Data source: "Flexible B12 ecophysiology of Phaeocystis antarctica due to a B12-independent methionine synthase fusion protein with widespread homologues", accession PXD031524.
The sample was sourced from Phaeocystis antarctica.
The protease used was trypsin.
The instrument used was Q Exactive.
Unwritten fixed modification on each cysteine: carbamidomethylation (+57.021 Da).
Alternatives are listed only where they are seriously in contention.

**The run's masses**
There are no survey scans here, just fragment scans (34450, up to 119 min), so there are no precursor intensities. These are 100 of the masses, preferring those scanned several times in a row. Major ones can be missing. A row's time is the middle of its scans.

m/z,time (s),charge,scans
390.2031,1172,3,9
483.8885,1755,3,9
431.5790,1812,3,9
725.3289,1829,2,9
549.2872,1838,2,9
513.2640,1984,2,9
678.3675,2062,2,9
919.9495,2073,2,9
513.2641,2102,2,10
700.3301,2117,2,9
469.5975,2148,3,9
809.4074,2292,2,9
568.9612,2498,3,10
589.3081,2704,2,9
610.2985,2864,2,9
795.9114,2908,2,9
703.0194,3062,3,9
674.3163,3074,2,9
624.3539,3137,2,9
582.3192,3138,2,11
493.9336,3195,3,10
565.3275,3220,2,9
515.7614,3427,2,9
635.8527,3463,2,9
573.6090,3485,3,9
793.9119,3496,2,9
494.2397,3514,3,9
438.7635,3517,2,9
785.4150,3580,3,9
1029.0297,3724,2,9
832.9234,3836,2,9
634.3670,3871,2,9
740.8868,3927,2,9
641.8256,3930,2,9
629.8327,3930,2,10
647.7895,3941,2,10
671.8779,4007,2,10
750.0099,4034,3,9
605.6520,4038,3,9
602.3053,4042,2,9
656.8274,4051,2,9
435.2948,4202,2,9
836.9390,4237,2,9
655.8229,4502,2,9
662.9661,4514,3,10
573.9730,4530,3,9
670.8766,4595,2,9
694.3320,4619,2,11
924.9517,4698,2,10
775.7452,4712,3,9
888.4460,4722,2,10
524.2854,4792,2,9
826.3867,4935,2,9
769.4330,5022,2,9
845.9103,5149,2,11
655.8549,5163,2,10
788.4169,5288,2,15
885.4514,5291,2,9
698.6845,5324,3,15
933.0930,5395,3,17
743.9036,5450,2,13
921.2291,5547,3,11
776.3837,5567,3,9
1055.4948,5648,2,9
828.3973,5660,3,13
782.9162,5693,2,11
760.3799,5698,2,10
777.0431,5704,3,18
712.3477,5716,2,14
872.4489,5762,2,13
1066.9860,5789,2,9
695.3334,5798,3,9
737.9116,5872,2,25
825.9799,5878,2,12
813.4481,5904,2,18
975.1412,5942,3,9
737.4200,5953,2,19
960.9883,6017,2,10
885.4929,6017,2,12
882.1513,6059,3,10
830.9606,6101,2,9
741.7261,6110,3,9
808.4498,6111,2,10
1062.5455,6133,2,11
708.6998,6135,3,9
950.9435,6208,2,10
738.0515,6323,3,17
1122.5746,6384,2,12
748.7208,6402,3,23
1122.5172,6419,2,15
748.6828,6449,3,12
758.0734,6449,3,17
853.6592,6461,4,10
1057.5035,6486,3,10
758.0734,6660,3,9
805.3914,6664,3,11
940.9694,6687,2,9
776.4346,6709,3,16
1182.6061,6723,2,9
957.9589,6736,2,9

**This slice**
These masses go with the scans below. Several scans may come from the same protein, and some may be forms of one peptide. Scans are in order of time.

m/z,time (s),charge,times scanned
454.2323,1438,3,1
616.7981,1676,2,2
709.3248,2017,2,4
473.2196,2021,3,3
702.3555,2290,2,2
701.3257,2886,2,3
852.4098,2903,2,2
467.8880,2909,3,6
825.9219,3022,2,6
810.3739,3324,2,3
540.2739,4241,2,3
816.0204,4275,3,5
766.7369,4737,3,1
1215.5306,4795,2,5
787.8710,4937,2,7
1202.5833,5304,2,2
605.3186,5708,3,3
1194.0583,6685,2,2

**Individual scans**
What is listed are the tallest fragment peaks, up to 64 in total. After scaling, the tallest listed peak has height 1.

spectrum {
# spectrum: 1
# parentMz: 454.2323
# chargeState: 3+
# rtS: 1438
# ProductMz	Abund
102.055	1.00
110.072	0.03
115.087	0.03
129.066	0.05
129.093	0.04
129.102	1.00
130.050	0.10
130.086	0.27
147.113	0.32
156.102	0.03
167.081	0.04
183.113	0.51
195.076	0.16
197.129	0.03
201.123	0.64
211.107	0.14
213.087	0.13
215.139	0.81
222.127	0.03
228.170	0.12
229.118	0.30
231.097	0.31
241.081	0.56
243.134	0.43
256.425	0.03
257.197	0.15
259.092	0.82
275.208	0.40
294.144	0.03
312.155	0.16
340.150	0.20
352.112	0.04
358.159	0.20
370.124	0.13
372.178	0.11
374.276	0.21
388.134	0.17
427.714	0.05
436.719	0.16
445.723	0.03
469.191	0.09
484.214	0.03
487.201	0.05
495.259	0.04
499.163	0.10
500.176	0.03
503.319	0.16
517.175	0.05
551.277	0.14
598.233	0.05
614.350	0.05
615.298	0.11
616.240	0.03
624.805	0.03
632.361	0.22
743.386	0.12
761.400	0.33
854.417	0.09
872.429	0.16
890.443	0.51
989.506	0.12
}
Proposed peptides:
1) IEEVEEEEVKK - 99%
Fragment assignments:
immonium E	102.06
y1-H2O	129.10
y1-NH3	130.09
y1	147.11
a2	215.14
b2	243.13
y2-H2O	257.20
y2	275.21
int(EEV-H2O)	340.15
int(EEV)	358.16
int(EEE-H2O)	370.12
b3	372.18
y3	374.28
int(EEE)	388.13
y7-H2O 2+	436.72
y7 2+	445.72
int(EEVE)	487.20
y8 2+	495.26
y4	503.32
int(EEEE)	517.18
y9-NH3 2+	551.28
y5-H2O	614.35
y10-H2O 2+	615.30
y5	632.36
y6-H2O	743.39
y6	761.40
y7-H2O	872.43
y7	890.44
y8	989.51

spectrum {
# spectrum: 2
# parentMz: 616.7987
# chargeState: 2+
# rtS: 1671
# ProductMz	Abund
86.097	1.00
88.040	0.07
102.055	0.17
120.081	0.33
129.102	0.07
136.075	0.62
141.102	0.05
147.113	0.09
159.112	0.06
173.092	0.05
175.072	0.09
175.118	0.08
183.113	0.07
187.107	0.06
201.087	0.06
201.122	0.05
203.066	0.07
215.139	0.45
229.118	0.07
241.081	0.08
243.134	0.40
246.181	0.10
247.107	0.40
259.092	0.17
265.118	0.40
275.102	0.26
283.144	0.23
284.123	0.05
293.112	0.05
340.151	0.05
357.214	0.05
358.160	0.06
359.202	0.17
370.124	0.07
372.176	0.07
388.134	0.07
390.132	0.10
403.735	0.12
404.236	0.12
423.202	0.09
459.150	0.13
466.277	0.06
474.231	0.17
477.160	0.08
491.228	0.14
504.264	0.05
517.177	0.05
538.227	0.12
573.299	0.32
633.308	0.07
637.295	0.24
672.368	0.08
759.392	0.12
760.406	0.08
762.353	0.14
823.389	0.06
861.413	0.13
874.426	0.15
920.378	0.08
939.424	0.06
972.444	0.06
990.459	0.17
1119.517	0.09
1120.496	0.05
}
Against scan 1, this peptide measures about 128.09 Da lighter. The peaks in common include that scan's b2, b3 and y1. Shifted by that mass: that scan's y3 to 246.18 (y2 here), y5 to 504.26 (y4 here), y6 to 633.31 (y5 here), y7 to 762.35 (y6 here), y8 to 861.41 (y7 here).
Proposed peptides:
1) IEEVEEEEVK - 99%
Fragment assignments:
immonium L/I	86.10
immonium E	102.06
y1-H2O	129.10
y1	147.11
a2	215.14
b2	243.13
y2	246.18
int(EEV-H2O)	340.15
y3-H2O	357.21
int(EEV)	358.16
int(EEE-H2O)	370.12
b3	372.18
int(EEE)	388.13
y4	504.26
int(EEEE)	517.18
y5	633.31
y6	762.35
y7	861.41
y8-H2O	972.44
y8	990.46

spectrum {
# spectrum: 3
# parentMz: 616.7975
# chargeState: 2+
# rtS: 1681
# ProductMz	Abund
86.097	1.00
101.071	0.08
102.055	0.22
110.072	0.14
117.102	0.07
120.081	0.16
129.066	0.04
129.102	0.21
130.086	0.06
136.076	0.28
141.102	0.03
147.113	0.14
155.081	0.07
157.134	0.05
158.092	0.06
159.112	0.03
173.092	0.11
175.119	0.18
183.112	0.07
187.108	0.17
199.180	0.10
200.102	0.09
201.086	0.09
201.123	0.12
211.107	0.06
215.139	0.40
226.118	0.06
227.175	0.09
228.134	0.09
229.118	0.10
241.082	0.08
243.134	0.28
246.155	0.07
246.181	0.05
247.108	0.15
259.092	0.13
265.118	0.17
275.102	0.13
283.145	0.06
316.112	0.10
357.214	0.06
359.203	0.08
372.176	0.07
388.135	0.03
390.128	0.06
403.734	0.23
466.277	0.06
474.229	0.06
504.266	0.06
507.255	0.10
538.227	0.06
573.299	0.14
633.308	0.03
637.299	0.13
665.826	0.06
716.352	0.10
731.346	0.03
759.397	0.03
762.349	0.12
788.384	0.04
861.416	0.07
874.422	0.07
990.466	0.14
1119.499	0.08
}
The same precursor as scan 2 and at about the same time. Recurring here: that scan's b3, y1, y2, y4, y5, y6, y7 and y8.
Proposed peptides:
1) IEEVEEEEVK - 99%
Fragment assignments:
immonium L/I	86.10
immonium E	102.06
y1-H2O	129.10
y1-NH3	130.09
y1	147.11
a2	215.14
b2	243.13
y2	246.18
y3-H2O	357.21
b3	372.18
int(EEE)	388.14
y4	504.27
y5	633.31
y6	762.35
y7	861.42
y8	990.47
y9	1119.50

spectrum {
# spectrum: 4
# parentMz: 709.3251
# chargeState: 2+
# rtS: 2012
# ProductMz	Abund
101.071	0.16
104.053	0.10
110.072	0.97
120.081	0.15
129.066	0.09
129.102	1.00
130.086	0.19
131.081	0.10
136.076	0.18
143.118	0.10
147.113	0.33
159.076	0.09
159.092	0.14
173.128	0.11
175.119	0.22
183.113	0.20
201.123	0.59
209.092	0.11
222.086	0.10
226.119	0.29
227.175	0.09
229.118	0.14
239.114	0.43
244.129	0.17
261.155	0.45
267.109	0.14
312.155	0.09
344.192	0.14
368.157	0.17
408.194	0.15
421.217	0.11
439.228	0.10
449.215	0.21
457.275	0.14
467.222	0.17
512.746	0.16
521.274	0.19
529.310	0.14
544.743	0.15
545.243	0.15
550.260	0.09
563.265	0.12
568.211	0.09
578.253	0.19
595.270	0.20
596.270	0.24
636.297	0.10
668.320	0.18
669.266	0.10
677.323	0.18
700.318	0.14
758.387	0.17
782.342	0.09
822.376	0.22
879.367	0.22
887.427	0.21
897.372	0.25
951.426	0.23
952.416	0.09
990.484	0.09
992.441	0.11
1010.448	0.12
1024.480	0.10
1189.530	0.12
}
Proposed peptides:
1) EVTHEWDLM(ox)NK - 99%
Fragment assignments:
immonium M	104.05
immonium H	110.07
y1-H2O	129.10
y1-NH3	130.09
y1	147.11
immonium W	159.09
a2	201.12
b2	229.12
int(TH)	239.11
y2-NH3	244.13
y2	261.16
int(HE)	267.11
b3-H2O	312.16
y3-CH4SO	344.19
int(THE)	368.16
y3	408.19
a4	439.23
b4-H2O	449.22
y4-CH4SO	457.28
b4	467.22
y8-CH4SO 2+	512.75
y4	521.27
y8 2+	544.74
y8 2+ 13C	545.24
y9-CH4SO 2+	563.27
int(HEWD)	568.21
b5-H2O	578.25
y9 2+	595.27
b5	596.27
y5	636.30
precursor-CH4SO 2+	677.32
precursor-H2O 2+	700.32
y6-CH4SO	758.39
b6	782.34
y6	822.38
b7-H2O	879.37
y7-CH4SO	887.43
b7	897.37
y7	951.43
b8-H2O	992.44
b8	1010.45
y8-CH4SO	1024.48
y9	1189.53

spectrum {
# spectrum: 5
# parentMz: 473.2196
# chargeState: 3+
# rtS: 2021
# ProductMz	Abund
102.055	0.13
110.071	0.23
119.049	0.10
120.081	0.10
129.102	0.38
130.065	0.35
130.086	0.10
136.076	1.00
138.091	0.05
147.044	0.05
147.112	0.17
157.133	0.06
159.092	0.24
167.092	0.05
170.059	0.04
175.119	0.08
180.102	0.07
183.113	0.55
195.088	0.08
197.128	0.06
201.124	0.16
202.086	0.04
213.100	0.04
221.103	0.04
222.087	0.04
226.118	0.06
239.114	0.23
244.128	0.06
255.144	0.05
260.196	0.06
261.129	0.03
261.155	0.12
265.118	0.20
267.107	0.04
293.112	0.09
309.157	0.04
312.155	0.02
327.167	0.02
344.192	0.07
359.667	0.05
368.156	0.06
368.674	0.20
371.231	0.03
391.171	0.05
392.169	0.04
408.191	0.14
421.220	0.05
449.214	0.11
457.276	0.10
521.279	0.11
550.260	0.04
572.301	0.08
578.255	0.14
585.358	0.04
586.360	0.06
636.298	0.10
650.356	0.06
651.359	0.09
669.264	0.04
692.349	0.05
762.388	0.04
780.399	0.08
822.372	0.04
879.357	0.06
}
Same neutral mass as scan 4, at another charge and at about the same time. Recurring here: that scan's y1, y2, y3, y4, y5 and y6.
Proposed peptides:
1) EVTHEWDLM(ox)NK - 99%
Fragment assignments:
a1	102.06
immonium H	110.07
y1-H2O	129.10
y1-NH3	130.09
y1	147.11
immonium W	159.09
a2	201.12
y2-NH3	244.13
y2	261.16
b3-H2O	312.16
y3-CH4SO	344.19
int(THE)	368.16
y3	408.19
b4-H2O	449.21
y4-CH4SO	457.28
y4	521.28
y5-CH4SO	572.30
b5-H2O	578.26
y5	636.30
y6	822.37
b7-H2O	879.36

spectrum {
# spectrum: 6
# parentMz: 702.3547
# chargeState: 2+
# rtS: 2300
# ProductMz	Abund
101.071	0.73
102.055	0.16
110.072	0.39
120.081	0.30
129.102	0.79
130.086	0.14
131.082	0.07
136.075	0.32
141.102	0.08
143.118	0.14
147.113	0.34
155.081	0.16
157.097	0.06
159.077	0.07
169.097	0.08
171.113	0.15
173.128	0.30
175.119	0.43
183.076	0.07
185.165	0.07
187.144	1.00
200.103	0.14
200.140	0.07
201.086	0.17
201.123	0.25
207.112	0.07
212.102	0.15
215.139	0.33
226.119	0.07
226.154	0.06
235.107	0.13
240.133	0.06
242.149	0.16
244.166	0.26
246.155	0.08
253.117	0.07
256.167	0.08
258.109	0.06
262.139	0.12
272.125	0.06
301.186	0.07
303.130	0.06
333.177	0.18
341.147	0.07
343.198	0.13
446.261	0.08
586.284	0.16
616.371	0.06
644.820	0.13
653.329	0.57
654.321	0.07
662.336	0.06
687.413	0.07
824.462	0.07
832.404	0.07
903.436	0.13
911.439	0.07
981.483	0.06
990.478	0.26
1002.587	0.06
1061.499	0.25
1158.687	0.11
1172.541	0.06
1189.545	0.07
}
Proposed peptides:
1) TLQASAEEQIADK - 99%
Fragment assignments:
immonium Q	101.07
immonium E	102.06
y1-H2O	129.10
y1-NH3	130.09
y1	147.11
a2	187.14
b2	215.14
y2	262.14
y3	333.18
b3	343.20
y4	446.26
y11-H2O 2+	586.28
y7	832.40
y8	903.44
y9	990.48
y11-NH3	1172.54

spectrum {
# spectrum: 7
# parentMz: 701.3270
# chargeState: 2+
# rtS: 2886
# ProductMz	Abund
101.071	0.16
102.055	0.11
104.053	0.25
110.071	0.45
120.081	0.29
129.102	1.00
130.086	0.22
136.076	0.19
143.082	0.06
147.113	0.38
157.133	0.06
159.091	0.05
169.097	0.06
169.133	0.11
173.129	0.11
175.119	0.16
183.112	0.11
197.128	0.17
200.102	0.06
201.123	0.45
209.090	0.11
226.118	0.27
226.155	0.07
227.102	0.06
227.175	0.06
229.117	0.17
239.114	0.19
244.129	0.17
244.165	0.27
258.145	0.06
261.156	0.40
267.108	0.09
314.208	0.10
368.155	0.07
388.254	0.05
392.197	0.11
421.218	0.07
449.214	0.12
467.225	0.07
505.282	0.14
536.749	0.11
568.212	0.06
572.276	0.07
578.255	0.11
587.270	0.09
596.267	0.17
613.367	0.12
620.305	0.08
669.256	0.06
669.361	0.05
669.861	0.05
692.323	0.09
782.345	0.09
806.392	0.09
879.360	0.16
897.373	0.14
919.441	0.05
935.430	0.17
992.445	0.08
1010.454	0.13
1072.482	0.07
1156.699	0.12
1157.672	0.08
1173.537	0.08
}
Against scan 4, this peptide measures about 16.00 Da lighter. Recurring here: scan 4's b2, b4, b5, b6, b7, b8, y1 and y2. Shifted by that mass: scan 4's y3 to 392.20, y4 to 505.28, y5 to 620.31, y6 to 806.39, y7 to 935.43.
Proposed peptides:
1) EVTHEWDLMNK - 99%
Fragment assignments:
a1	102.06
immonium M	104.05
immonium H	110.07
y1-H2O	129.10
y1-NH3	130.09
y1	147.11
immonium W	159.09
a2	201.12
b2	229.12
int(TH)	239.11
y2-NH3	244.13
y2	261.16
int(HE)	267.11
int(THE)	368.16
y3	392.20
b4-H2O	449.21
b4	467.23
y4	505.28
y8 2+	536.75
int(HEWD)	568.21
b5-H2O	578.26
y9 2+	587.27
b5	596.27
y5	620.31
precursor-H2O 2+	692.32
b6	782.35
y6	806.39
b7-H2O	879.36
b7	897.37
y7	935.43
b8-H2O	992.45
b8	1010.45
y8	1072.48
y9	1173.54

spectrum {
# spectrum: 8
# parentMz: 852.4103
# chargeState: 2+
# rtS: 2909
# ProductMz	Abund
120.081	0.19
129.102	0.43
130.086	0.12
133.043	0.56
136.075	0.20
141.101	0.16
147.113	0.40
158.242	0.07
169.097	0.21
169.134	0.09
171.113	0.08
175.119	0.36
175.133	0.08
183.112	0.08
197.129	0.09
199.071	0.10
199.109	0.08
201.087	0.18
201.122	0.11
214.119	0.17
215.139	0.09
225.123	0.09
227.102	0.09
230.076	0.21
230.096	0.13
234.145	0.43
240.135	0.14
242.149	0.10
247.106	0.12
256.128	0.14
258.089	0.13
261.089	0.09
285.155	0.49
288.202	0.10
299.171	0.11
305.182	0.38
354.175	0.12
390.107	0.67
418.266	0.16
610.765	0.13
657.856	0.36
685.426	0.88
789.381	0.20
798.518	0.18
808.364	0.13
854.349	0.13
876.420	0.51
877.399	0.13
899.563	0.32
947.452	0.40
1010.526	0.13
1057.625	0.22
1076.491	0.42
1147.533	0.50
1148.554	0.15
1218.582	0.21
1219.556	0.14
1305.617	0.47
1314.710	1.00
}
Proposed peptides:
1) NDCPCGTTIGPIIASK - 99%
Fragment assignments:
y1-H2O	129.10
y1-NH3	130.09
immonium C(cam)	133.04
y1	147.11
b2	230.08
y2	234.15
y3	305.18
b3	390.11
y4	418.27
y13 2+	657.86
y7	685.43
y8	798.52
y9	899.56
y11	1057.63
y13	1314.71

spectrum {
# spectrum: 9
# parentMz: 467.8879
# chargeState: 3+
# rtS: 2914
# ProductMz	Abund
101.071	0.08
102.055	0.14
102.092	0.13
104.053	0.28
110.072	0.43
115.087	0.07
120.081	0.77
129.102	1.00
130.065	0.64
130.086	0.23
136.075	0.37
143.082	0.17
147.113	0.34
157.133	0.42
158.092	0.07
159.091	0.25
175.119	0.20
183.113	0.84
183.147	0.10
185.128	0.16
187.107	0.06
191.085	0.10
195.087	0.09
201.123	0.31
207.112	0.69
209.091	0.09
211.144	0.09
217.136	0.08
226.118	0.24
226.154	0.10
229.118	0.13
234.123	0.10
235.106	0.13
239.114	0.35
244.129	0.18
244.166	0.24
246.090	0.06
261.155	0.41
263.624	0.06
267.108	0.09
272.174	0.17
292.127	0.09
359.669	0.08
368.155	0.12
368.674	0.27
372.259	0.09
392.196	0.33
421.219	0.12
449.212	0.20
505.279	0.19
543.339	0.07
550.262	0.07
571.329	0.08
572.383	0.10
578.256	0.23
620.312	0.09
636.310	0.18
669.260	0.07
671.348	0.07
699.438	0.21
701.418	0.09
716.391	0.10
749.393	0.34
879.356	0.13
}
Same neutral mass as scan 7, at another charge and at about the same time. Shared peaks include that scan's b2, y1, y2, y3, y4 and y5.
Proposed peptides:
1) EVTHEWDLMNK - 99%
Fragment assignments:
a1	102.06
immonium M	104.05
immonium H	110.07
y1-H2O	129.10
y1-NH3	130.09
y1	147.11
immonium W	159.09
a2	201.12
b2	229.12
y2-NH3	244.13
y2	261.16
int(THE)	368.16
y3	392.20
b4-H2O	449.21
y4	505.28
b5-H2O	578.26
y5	620.31
b7-H2O	879.36

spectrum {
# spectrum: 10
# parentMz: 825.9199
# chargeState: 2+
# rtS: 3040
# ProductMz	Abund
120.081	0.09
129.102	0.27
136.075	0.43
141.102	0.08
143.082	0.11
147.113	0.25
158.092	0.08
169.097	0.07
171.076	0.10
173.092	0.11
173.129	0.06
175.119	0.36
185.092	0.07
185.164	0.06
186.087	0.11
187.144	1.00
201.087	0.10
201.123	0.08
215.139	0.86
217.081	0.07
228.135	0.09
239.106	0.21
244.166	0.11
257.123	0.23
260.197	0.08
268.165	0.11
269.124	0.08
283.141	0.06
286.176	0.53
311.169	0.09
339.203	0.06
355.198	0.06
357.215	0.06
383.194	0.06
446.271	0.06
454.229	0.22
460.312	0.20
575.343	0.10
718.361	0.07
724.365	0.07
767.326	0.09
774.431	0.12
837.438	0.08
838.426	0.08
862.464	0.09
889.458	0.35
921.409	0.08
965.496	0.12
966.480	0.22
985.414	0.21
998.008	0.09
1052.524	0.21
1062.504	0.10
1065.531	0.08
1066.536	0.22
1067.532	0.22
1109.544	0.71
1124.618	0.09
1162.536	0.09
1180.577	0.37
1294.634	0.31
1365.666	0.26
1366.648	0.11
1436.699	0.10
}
Proposed peptides:
1) TLAANAGYDAQDSIIK - 99%
Fragment assignments:
y1-H2O	129.10
immonium Y	136.08
int(AA)	143.08
y1	147.11
int(AN-CO)	158.09
int(SI-CO)	173.13
int(AN)	186.09
a2	187.14
int(SI)	201.12
b2	215.14
int(AAN)	257.12
y2	260.20
b3-H2O	268.17
b3	286.18
b4-H2O	339.20
b4	357.22
b5-NH3	454.23
y4	460.31
y5	575.34
y7	774.43
y8	889.46
y9	1052.52
y10	1109.54
y11	1180.58
y12	1294.63
y13	1365.67
y14	1436.70

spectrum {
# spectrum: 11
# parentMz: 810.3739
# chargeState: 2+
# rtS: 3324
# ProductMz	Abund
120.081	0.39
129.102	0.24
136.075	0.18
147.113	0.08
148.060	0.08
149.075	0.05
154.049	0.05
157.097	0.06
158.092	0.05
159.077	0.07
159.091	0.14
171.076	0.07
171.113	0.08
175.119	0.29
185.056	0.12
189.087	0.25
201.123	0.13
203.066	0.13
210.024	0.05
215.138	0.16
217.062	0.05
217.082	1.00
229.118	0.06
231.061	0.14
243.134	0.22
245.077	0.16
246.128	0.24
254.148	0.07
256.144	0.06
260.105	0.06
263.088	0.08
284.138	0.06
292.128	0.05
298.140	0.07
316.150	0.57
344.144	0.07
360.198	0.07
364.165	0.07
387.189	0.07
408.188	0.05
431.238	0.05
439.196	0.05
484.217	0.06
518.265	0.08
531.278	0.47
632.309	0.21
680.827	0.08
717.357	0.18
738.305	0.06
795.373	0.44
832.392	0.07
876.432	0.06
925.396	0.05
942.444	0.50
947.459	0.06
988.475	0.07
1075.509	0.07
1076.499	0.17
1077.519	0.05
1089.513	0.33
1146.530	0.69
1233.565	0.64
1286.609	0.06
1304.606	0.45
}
Proposed peptides:
1) SEVASGFFYNSAGQR - 99%
Fragment assignments:
immonium F	120.08
immonium Y	136.08
y1-NH3	158.09
int(AS)	159.08
int(VA)	171.11
y1	175.12
a2	189.09
int(EV-CO)	201.12
b2	217.08
int(EV)	229.12
int(SGF)	292.13
b3-H2O	298.14
b3	316.15
y3	360.20
b4	387.19
y4	431.24
int(SGFF)	439.20
y5	518.27
y6	632.31
y7	795.37
y8	942.44
y9	1089.51
y10	1146.53
y11	1233.57
y12	1304.61

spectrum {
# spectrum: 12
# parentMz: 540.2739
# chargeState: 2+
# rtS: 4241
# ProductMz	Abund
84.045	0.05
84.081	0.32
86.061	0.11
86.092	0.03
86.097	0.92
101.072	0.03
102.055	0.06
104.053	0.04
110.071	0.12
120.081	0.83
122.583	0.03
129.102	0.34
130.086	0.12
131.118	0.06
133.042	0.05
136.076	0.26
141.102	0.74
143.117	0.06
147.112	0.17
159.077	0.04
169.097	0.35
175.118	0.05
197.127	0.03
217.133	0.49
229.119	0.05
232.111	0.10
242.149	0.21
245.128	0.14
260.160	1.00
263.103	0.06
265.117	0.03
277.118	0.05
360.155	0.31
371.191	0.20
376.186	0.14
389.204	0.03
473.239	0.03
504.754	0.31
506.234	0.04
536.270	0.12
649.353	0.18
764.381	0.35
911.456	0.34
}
Proposed peptides:
1) APFDLFEP(ox)K - 90%
Fragment assignments:
immonium E-H2O	84.05
immonium K-NH3	84.08
immonium L/I	86.10
immonium E	102.06
immonium F	120.08
y1-H2O	129.10
y1-NH3	130.09
a2	141.10
y1	147.11
b2	169.10
int(PF-CO)	217.13
int(DL)	229.12
y2-H2O	242.15
int(PF)	245.13
y2	260.16
int(FD)	263.10
int(FE)	277.12
int(PFD)	360.16
y3-H2O	371.19
int(FDL)	376.19
y3	389.20
int(PFDL)	473.24
y8 2+	504.75
y4	536.27
y5	649.35
y6	764.38
y7	911.46

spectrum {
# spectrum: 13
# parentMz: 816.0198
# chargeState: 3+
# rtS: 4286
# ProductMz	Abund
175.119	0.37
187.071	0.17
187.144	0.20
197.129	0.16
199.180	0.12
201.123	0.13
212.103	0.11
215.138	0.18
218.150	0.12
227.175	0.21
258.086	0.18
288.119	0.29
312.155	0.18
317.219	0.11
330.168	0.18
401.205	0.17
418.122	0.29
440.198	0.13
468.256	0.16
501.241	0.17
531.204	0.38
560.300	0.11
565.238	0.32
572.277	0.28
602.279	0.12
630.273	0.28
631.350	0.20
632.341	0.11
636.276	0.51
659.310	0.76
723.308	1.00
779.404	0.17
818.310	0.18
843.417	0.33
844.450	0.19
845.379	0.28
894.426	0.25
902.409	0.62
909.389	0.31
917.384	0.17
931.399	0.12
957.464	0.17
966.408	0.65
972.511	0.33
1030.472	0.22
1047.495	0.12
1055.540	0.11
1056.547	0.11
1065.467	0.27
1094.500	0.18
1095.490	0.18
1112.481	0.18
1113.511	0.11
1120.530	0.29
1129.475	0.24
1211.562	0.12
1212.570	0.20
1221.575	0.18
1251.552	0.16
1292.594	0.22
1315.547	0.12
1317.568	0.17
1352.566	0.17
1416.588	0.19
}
Proposed peptides:
1) LTDAPCCLVTGEYGWSANM(ox)ER - 99%
Fragment assignments:
y1	175.12
a2	187.14
b2-H2O	197.13
b2	215.14
int(TDA)	288.12
b3-H2O	312.16
b3	330.17
b4	401.21
int(PCC)	418.12
y4-CH4SO	501.24
int(PCCL)	531.20
y4	565.24
y5-CH4SO	572.28
int(PCCLV)	630.27
y5	636.28
y6-CH4SO	659.31
y6	723.31
b7	818.31
y8-CH4SO	902.41
y7	909.39
b8	931.40
y8	966.41
b9	1030.47
y9-CH4SO	1065.47
b10-H2O	1113.51
y9	1129.48
y11	1315.55
b12	1317.57
y12	1416.59
Likely interfering peptide: KGPNAPDVDMSVLM(ox)GANVANEVAK/3 at m/z 815.07, with y2 218.15, y3 317.22, b5 468.26, y5 560.30, b8 779.40, y8 844.45, b9 894.43, y10 972.51

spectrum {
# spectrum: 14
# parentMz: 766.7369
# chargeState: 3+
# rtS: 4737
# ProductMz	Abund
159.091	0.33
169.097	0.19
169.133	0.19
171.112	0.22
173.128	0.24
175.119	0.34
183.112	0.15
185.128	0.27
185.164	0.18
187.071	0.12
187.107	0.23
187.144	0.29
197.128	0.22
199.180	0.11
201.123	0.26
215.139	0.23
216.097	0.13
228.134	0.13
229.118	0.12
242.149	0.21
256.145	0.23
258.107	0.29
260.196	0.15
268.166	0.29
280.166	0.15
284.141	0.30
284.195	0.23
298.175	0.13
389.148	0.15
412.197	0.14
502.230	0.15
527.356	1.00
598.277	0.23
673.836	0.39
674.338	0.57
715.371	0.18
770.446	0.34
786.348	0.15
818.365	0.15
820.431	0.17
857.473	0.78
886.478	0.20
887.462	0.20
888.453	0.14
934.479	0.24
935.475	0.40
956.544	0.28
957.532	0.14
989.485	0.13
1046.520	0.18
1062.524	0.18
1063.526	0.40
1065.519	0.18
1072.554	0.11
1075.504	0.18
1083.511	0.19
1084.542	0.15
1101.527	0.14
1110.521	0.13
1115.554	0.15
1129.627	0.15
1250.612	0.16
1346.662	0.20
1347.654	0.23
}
Proposed peptides:
1) AGEMLGGSTPVTLQVSGADPAVLK - 90%
Fragment assignments:
int(SGA)	216.10
int(LGG)	228.13
b3	258.11
y2	260.20
int(PAV)	268.17
int(TPV-H2O)	280.17
int(AVL)	284.20
int(TPV)	298.18
b4	389.15
b5	502.23
y5	527.36
y8	770.45
b9-H2O	786.35
y9	857.47
y10	956.54
b12-H2O	1083.51
b12	1101.53

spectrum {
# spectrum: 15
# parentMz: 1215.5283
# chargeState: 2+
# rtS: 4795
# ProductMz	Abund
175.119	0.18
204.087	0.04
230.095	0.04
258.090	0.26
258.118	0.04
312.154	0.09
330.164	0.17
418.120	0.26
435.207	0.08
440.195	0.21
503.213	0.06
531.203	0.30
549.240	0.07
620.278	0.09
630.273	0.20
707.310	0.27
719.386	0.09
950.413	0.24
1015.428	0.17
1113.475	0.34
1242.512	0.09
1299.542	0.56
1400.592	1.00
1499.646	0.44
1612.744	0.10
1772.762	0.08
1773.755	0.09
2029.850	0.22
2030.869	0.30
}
Against scan 13, the neutral mass is about 16.00 Da lighter. Shared peaks include that scan's b3 and y1. Moved by the same mass: scan 13's y4 to 549.24, y5 to 620.28, y6 to 707.31, y8 to 950.41, y9 to 1113.48.
Proposed peptides:
1) LTDAPCCLVTGEYGWSANMER - 99%
Fragment assignments:
y1	175.12
int(PC-CO)	230.10
int(PC)	258.09
b3-H2O	312.15
b3	330.16
int(PCC)	418.12
y3	435.21
int(PCCL)	531.20
y4	549.24
y5	620.28
int(PCCLV)	630.27
y6	707.31
y8	950.41
y17 2+	1015.43
y9	1113.48
y10	1242.51
y11	1299.54
y12	1400.59
y13	1499.65
y14	1612.74
y15	1772.76
y15 13C	1773.76
y17	2029.85
y17 13C	2030.87

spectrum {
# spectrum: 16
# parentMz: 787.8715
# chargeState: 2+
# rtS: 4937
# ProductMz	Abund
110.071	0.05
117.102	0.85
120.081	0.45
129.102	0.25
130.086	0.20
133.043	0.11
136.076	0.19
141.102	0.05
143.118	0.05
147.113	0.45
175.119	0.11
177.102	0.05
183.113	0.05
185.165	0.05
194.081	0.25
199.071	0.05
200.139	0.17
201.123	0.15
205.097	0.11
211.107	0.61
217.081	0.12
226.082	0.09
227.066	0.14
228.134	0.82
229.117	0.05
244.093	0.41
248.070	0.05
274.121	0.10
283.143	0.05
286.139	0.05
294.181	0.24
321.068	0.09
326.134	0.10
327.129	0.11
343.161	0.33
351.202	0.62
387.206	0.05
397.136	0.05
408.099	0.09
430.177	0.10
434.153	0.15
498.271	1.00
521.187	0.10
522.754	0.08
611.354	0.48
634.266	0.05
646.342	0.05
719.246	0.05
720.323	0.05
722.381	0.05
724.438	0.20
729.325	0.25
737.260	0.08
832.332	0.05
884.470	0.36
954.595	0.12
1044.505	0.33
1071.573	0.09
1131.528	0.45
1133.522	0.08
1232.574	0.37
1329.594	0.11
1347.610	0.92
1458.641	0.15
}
Proposed peptides: not identified

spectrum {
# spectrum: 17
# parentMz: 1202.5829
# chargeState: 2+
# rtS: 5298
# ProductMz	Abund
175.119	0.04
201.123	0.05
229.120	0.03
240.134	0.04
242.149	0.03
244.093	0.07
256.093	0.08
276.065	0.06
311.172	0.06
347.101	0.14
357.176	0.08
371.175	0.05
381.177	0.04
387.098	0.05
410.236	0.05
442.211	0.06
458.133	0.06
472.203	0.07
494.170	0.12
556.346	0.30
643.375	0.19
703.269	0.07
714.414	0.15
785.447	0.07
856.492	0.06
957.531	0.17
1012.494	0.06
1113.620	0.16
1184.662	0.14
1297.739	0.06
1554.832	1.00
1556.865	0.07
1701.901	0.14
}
Proposed peptides:
1) DLQDCAFPCLAGVTAAASPAAAVK - 99%
Fragment assignments:
a2	201.12
b2	229.12
int(PAA)	240.13
int(LQ)	242.15
int(QD)	244.09
int(DC)	276.07
int(PAAA)	311.17
int(DCA)	347.10
b3	357.18
int(PCL)	371.18
int(PCLA)	442.21
b4	472.20
int(DCAF)	494.17
y6	556.35
y7	643.38
b6	703.27
y8	714.41
y9	785.45
y10	856.49
y11	957.53
y13	1113.62
y14	1184.66
y15	1297.74
y17	1554.83
y18	1701.90

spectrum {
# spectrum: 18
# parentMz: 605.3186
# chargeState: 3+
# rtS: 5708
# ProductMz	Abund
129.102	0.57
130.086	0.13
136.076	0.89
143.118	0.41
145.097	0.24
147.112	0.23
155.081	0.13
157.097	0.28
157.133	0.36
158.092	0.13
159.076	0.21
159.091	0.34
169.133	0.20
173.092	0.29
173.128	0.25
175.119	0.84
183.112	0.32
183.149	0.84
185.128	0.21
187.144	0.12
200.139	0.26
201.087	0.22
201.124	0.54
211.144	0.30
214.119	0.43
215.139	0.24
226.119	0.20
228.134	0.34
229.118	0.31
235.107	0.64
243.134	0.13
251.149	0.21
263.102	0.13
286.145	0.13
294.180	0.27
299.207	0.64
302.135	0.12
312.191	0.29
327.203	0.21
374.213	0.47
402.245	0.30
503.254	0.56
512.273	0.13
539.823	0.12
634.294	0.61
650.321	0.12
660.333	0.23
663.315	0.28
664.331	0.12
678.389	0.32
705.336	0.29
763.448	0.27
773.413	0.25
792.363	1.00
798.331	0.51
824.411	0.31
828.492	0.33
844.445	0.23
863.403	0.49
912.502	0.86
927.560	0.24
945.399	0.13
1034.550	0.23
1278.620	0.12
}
Proposed peptides:
1) VGGIPITAELASAMEAQR - 99%
Fragment assignments:
a2	129.10
b2	157.10
y1-NH3	158.09
y1	175.12
b3	214.12
int(GGI)	228.13
int(PIT-H2O)	294.18
a4	299.21
int(TAE)	302.14
int(PIT)	312.19
b4	327.20
y3	374.21
y4	503.25
int(PITAE)	512.27
y5	634.29
y6	705.34
y7	792.36
y8	863.40

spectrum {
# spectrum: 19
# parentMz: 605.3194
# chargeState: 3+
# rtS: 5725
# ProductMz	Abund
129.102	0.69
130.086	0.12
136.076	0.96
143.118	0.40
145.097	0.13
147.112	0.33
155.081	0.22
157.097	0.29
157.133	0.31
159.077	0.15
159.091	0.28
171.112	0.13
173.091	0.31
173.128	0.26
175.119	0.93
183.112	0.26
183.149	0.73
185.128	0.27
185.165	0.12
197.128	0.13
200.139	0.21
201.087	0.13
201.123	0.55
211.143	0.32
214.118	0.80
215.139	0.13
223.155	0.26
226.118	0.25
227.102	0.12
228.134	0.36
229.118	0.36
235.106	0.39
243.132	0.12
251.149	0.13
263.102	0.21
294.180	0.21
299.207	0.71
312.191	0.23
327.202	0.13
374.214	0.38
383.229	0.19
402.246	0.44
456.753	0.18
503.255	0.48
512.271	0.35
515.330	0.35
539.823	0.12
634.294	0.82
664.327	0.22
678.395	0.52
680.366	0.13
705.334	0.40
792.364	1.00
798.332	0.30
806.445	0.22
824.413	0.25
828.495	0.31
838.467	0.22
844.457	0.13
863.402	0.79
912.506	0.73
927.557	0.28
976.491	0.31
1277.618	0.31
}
The same precursor as scan 18 and at about the same time. The peaks in common include scan 18's b4, y1, y3, y4, y5, y6, y7 and y8.
Proposed peptides:
1) VGGIPITAELASAMEAQR - 99%
Fragment assignments:
a2	129.10
b2	157.10
y1	175.12
b3	214.12
int(GGI)	228.13
int(PIT-H2O)	294.18
a4	299.21
int(PIT)	312.19
b4	327.20
y3	374.21
int(PITA)	383.23
y4	503.26
int(PITAE)	512.27
y5	634.29
y6	705.33
y7	792.36
b9	838.47
y8	863.40
y9	976.49
y12	1277.62

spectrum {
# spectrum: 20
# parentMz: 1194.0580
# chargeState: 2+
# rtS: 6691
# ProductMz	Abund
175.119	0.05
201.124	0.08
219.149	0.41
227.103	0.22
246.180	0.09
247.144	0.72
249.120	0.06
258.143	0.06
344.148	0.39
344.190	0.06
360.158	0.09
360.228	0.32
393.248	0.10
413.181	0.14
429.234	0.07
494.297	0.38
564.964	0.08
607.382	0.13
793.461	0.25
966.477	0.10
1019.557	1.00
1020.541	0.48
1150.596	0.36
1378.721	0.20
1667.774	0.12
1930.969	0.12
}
Proposed peptides:
1) VFIMDNCEDLMPEWLTFVK - 99%
Fragment assignments:
a2	219.15
int(PE)	227.10
y2	246.18
b2	247.14
int(IMD)	360.16
b3	360.23
y3	393.25
int(PEW)	413.18
y4	494.30
y5	607.38
y6	793.46
y8	1019.56
y9	1150.60
y13	1667.77

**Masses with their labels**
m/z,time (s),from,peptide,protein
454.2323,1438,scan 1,IEEVEEEEVKK,Histidine kinase/HSP90-like ATPase domain-containing protein (A0A6T7NR60)
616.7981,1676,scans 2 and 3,IEEVEEEEVK,Histidine kinase/HSP90-like ATPase domain-containing protein (A0A6T7NR60)
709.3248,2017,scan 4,EVTHEWDLM(ox)NK,Histidine kinase/HSP90-like ATPase domain-containing protein (A0A6T7NR60)
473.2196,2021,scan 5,EVTHEWDLM(ox)NK,Histidine kinase/HSP90-like ATPase domain-containing protein (A0A6T7NR60)
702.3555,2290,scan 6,TLQASAEEQIADK,Lactate/malate dehydrogenase C-terminal domain-containing protein (A0A7S0NDM3)
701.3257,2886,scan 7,EVTHEWDLMNK,Histidine kinase/HSP90-like ATPase domain-containing protein (A0A6T7NR60)
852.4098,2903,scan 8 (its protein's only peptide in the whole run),NDCPCGTTIGPIIASK,aspartyl aminopeptidase (A0A7S0EEH5) (rests on one peptide)
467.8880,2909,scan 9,EVTHEWDLMNK,Histidine kinase/HSP90-like ATPase domain-containing protein (A0A6T7NR60)
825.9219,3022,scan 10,TLAANAGYDAQDSIIK,T-complex protein 1 subunit zeta (A0A7S0DY82)
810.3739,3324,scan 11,SEVASGFFYNSAGQR,T-complex protein 1 subunit zeta (A0A7S0DY82)
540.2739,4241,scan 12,APFDLFEP(ox)K,Histidine kinase/HSP90-like ATPase domain-containing protein (A0A6T7NR60)
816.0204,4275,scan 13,LTDAPCCLVTGEYGWSANM(ox)ER,Histidine kinase/HSP90-like ATPase domain-containing protein (A0A6T7NR60)
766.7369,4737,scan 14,AGEMLGGSTPVTLQVSGADPAVLK,Lactate/malate dehydrogenase C-terminal domain-containing protein (A0A7S0NDM3)
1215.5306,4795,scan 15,LTDAPCCLVTGEYGWSANMER,Histidine kinase/HSP90-like ATPase domain-containing protein (A0A6T7NR60)
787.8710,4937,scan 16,unknown,-
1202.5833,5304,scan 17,DLQDCAFPCLAGVTAAASPAAAVK,Lactate/malate dehydrogenase C-terminal domain-containing protein (A0A7S0NDM3)
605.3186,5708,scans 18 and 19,VGGIPITAELASAMEAQR,Lactate/malate dehydrogenase C-terminal domain-containing protein (A0A7S0NDM3)
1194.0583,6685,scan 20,VFIMDNCEDLMPEWLTFVK,Histidine kinase/HSP90-like ATPase domain-containing protein (A0A6T7NR60)

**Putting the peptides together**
- Scans 1, 2, 3, 4, 5, 7, 9, 12, 13, 15 and 20: 6 peptides of Histidine kinase/HSP90-like ATPase domain-containing protein (PANT1444_LOCUS2762, A0A6T7NR60). These scans cover residues 242-252, 261-271, 326-334, 348-366 and 572-592 of its 707 residues.
- Scans 6, 14, 17, 18 and 19: 4 peptides of Lactate/malate dehydrogenase C-terminal domain-containing protein (PANT1444_LOCUS18925, A0A7S0NDM3). These scans cover residues 108-155, 207-219 and 322-339 of its 344 residues.
- Scans 10 and 11: 2 peptides of T-complex protein 1 subunit zeta (PANT1444_LOCUS1413, A0A7S0DY82). These scans cover residues 247-261 and 455-470 of its 535 residues.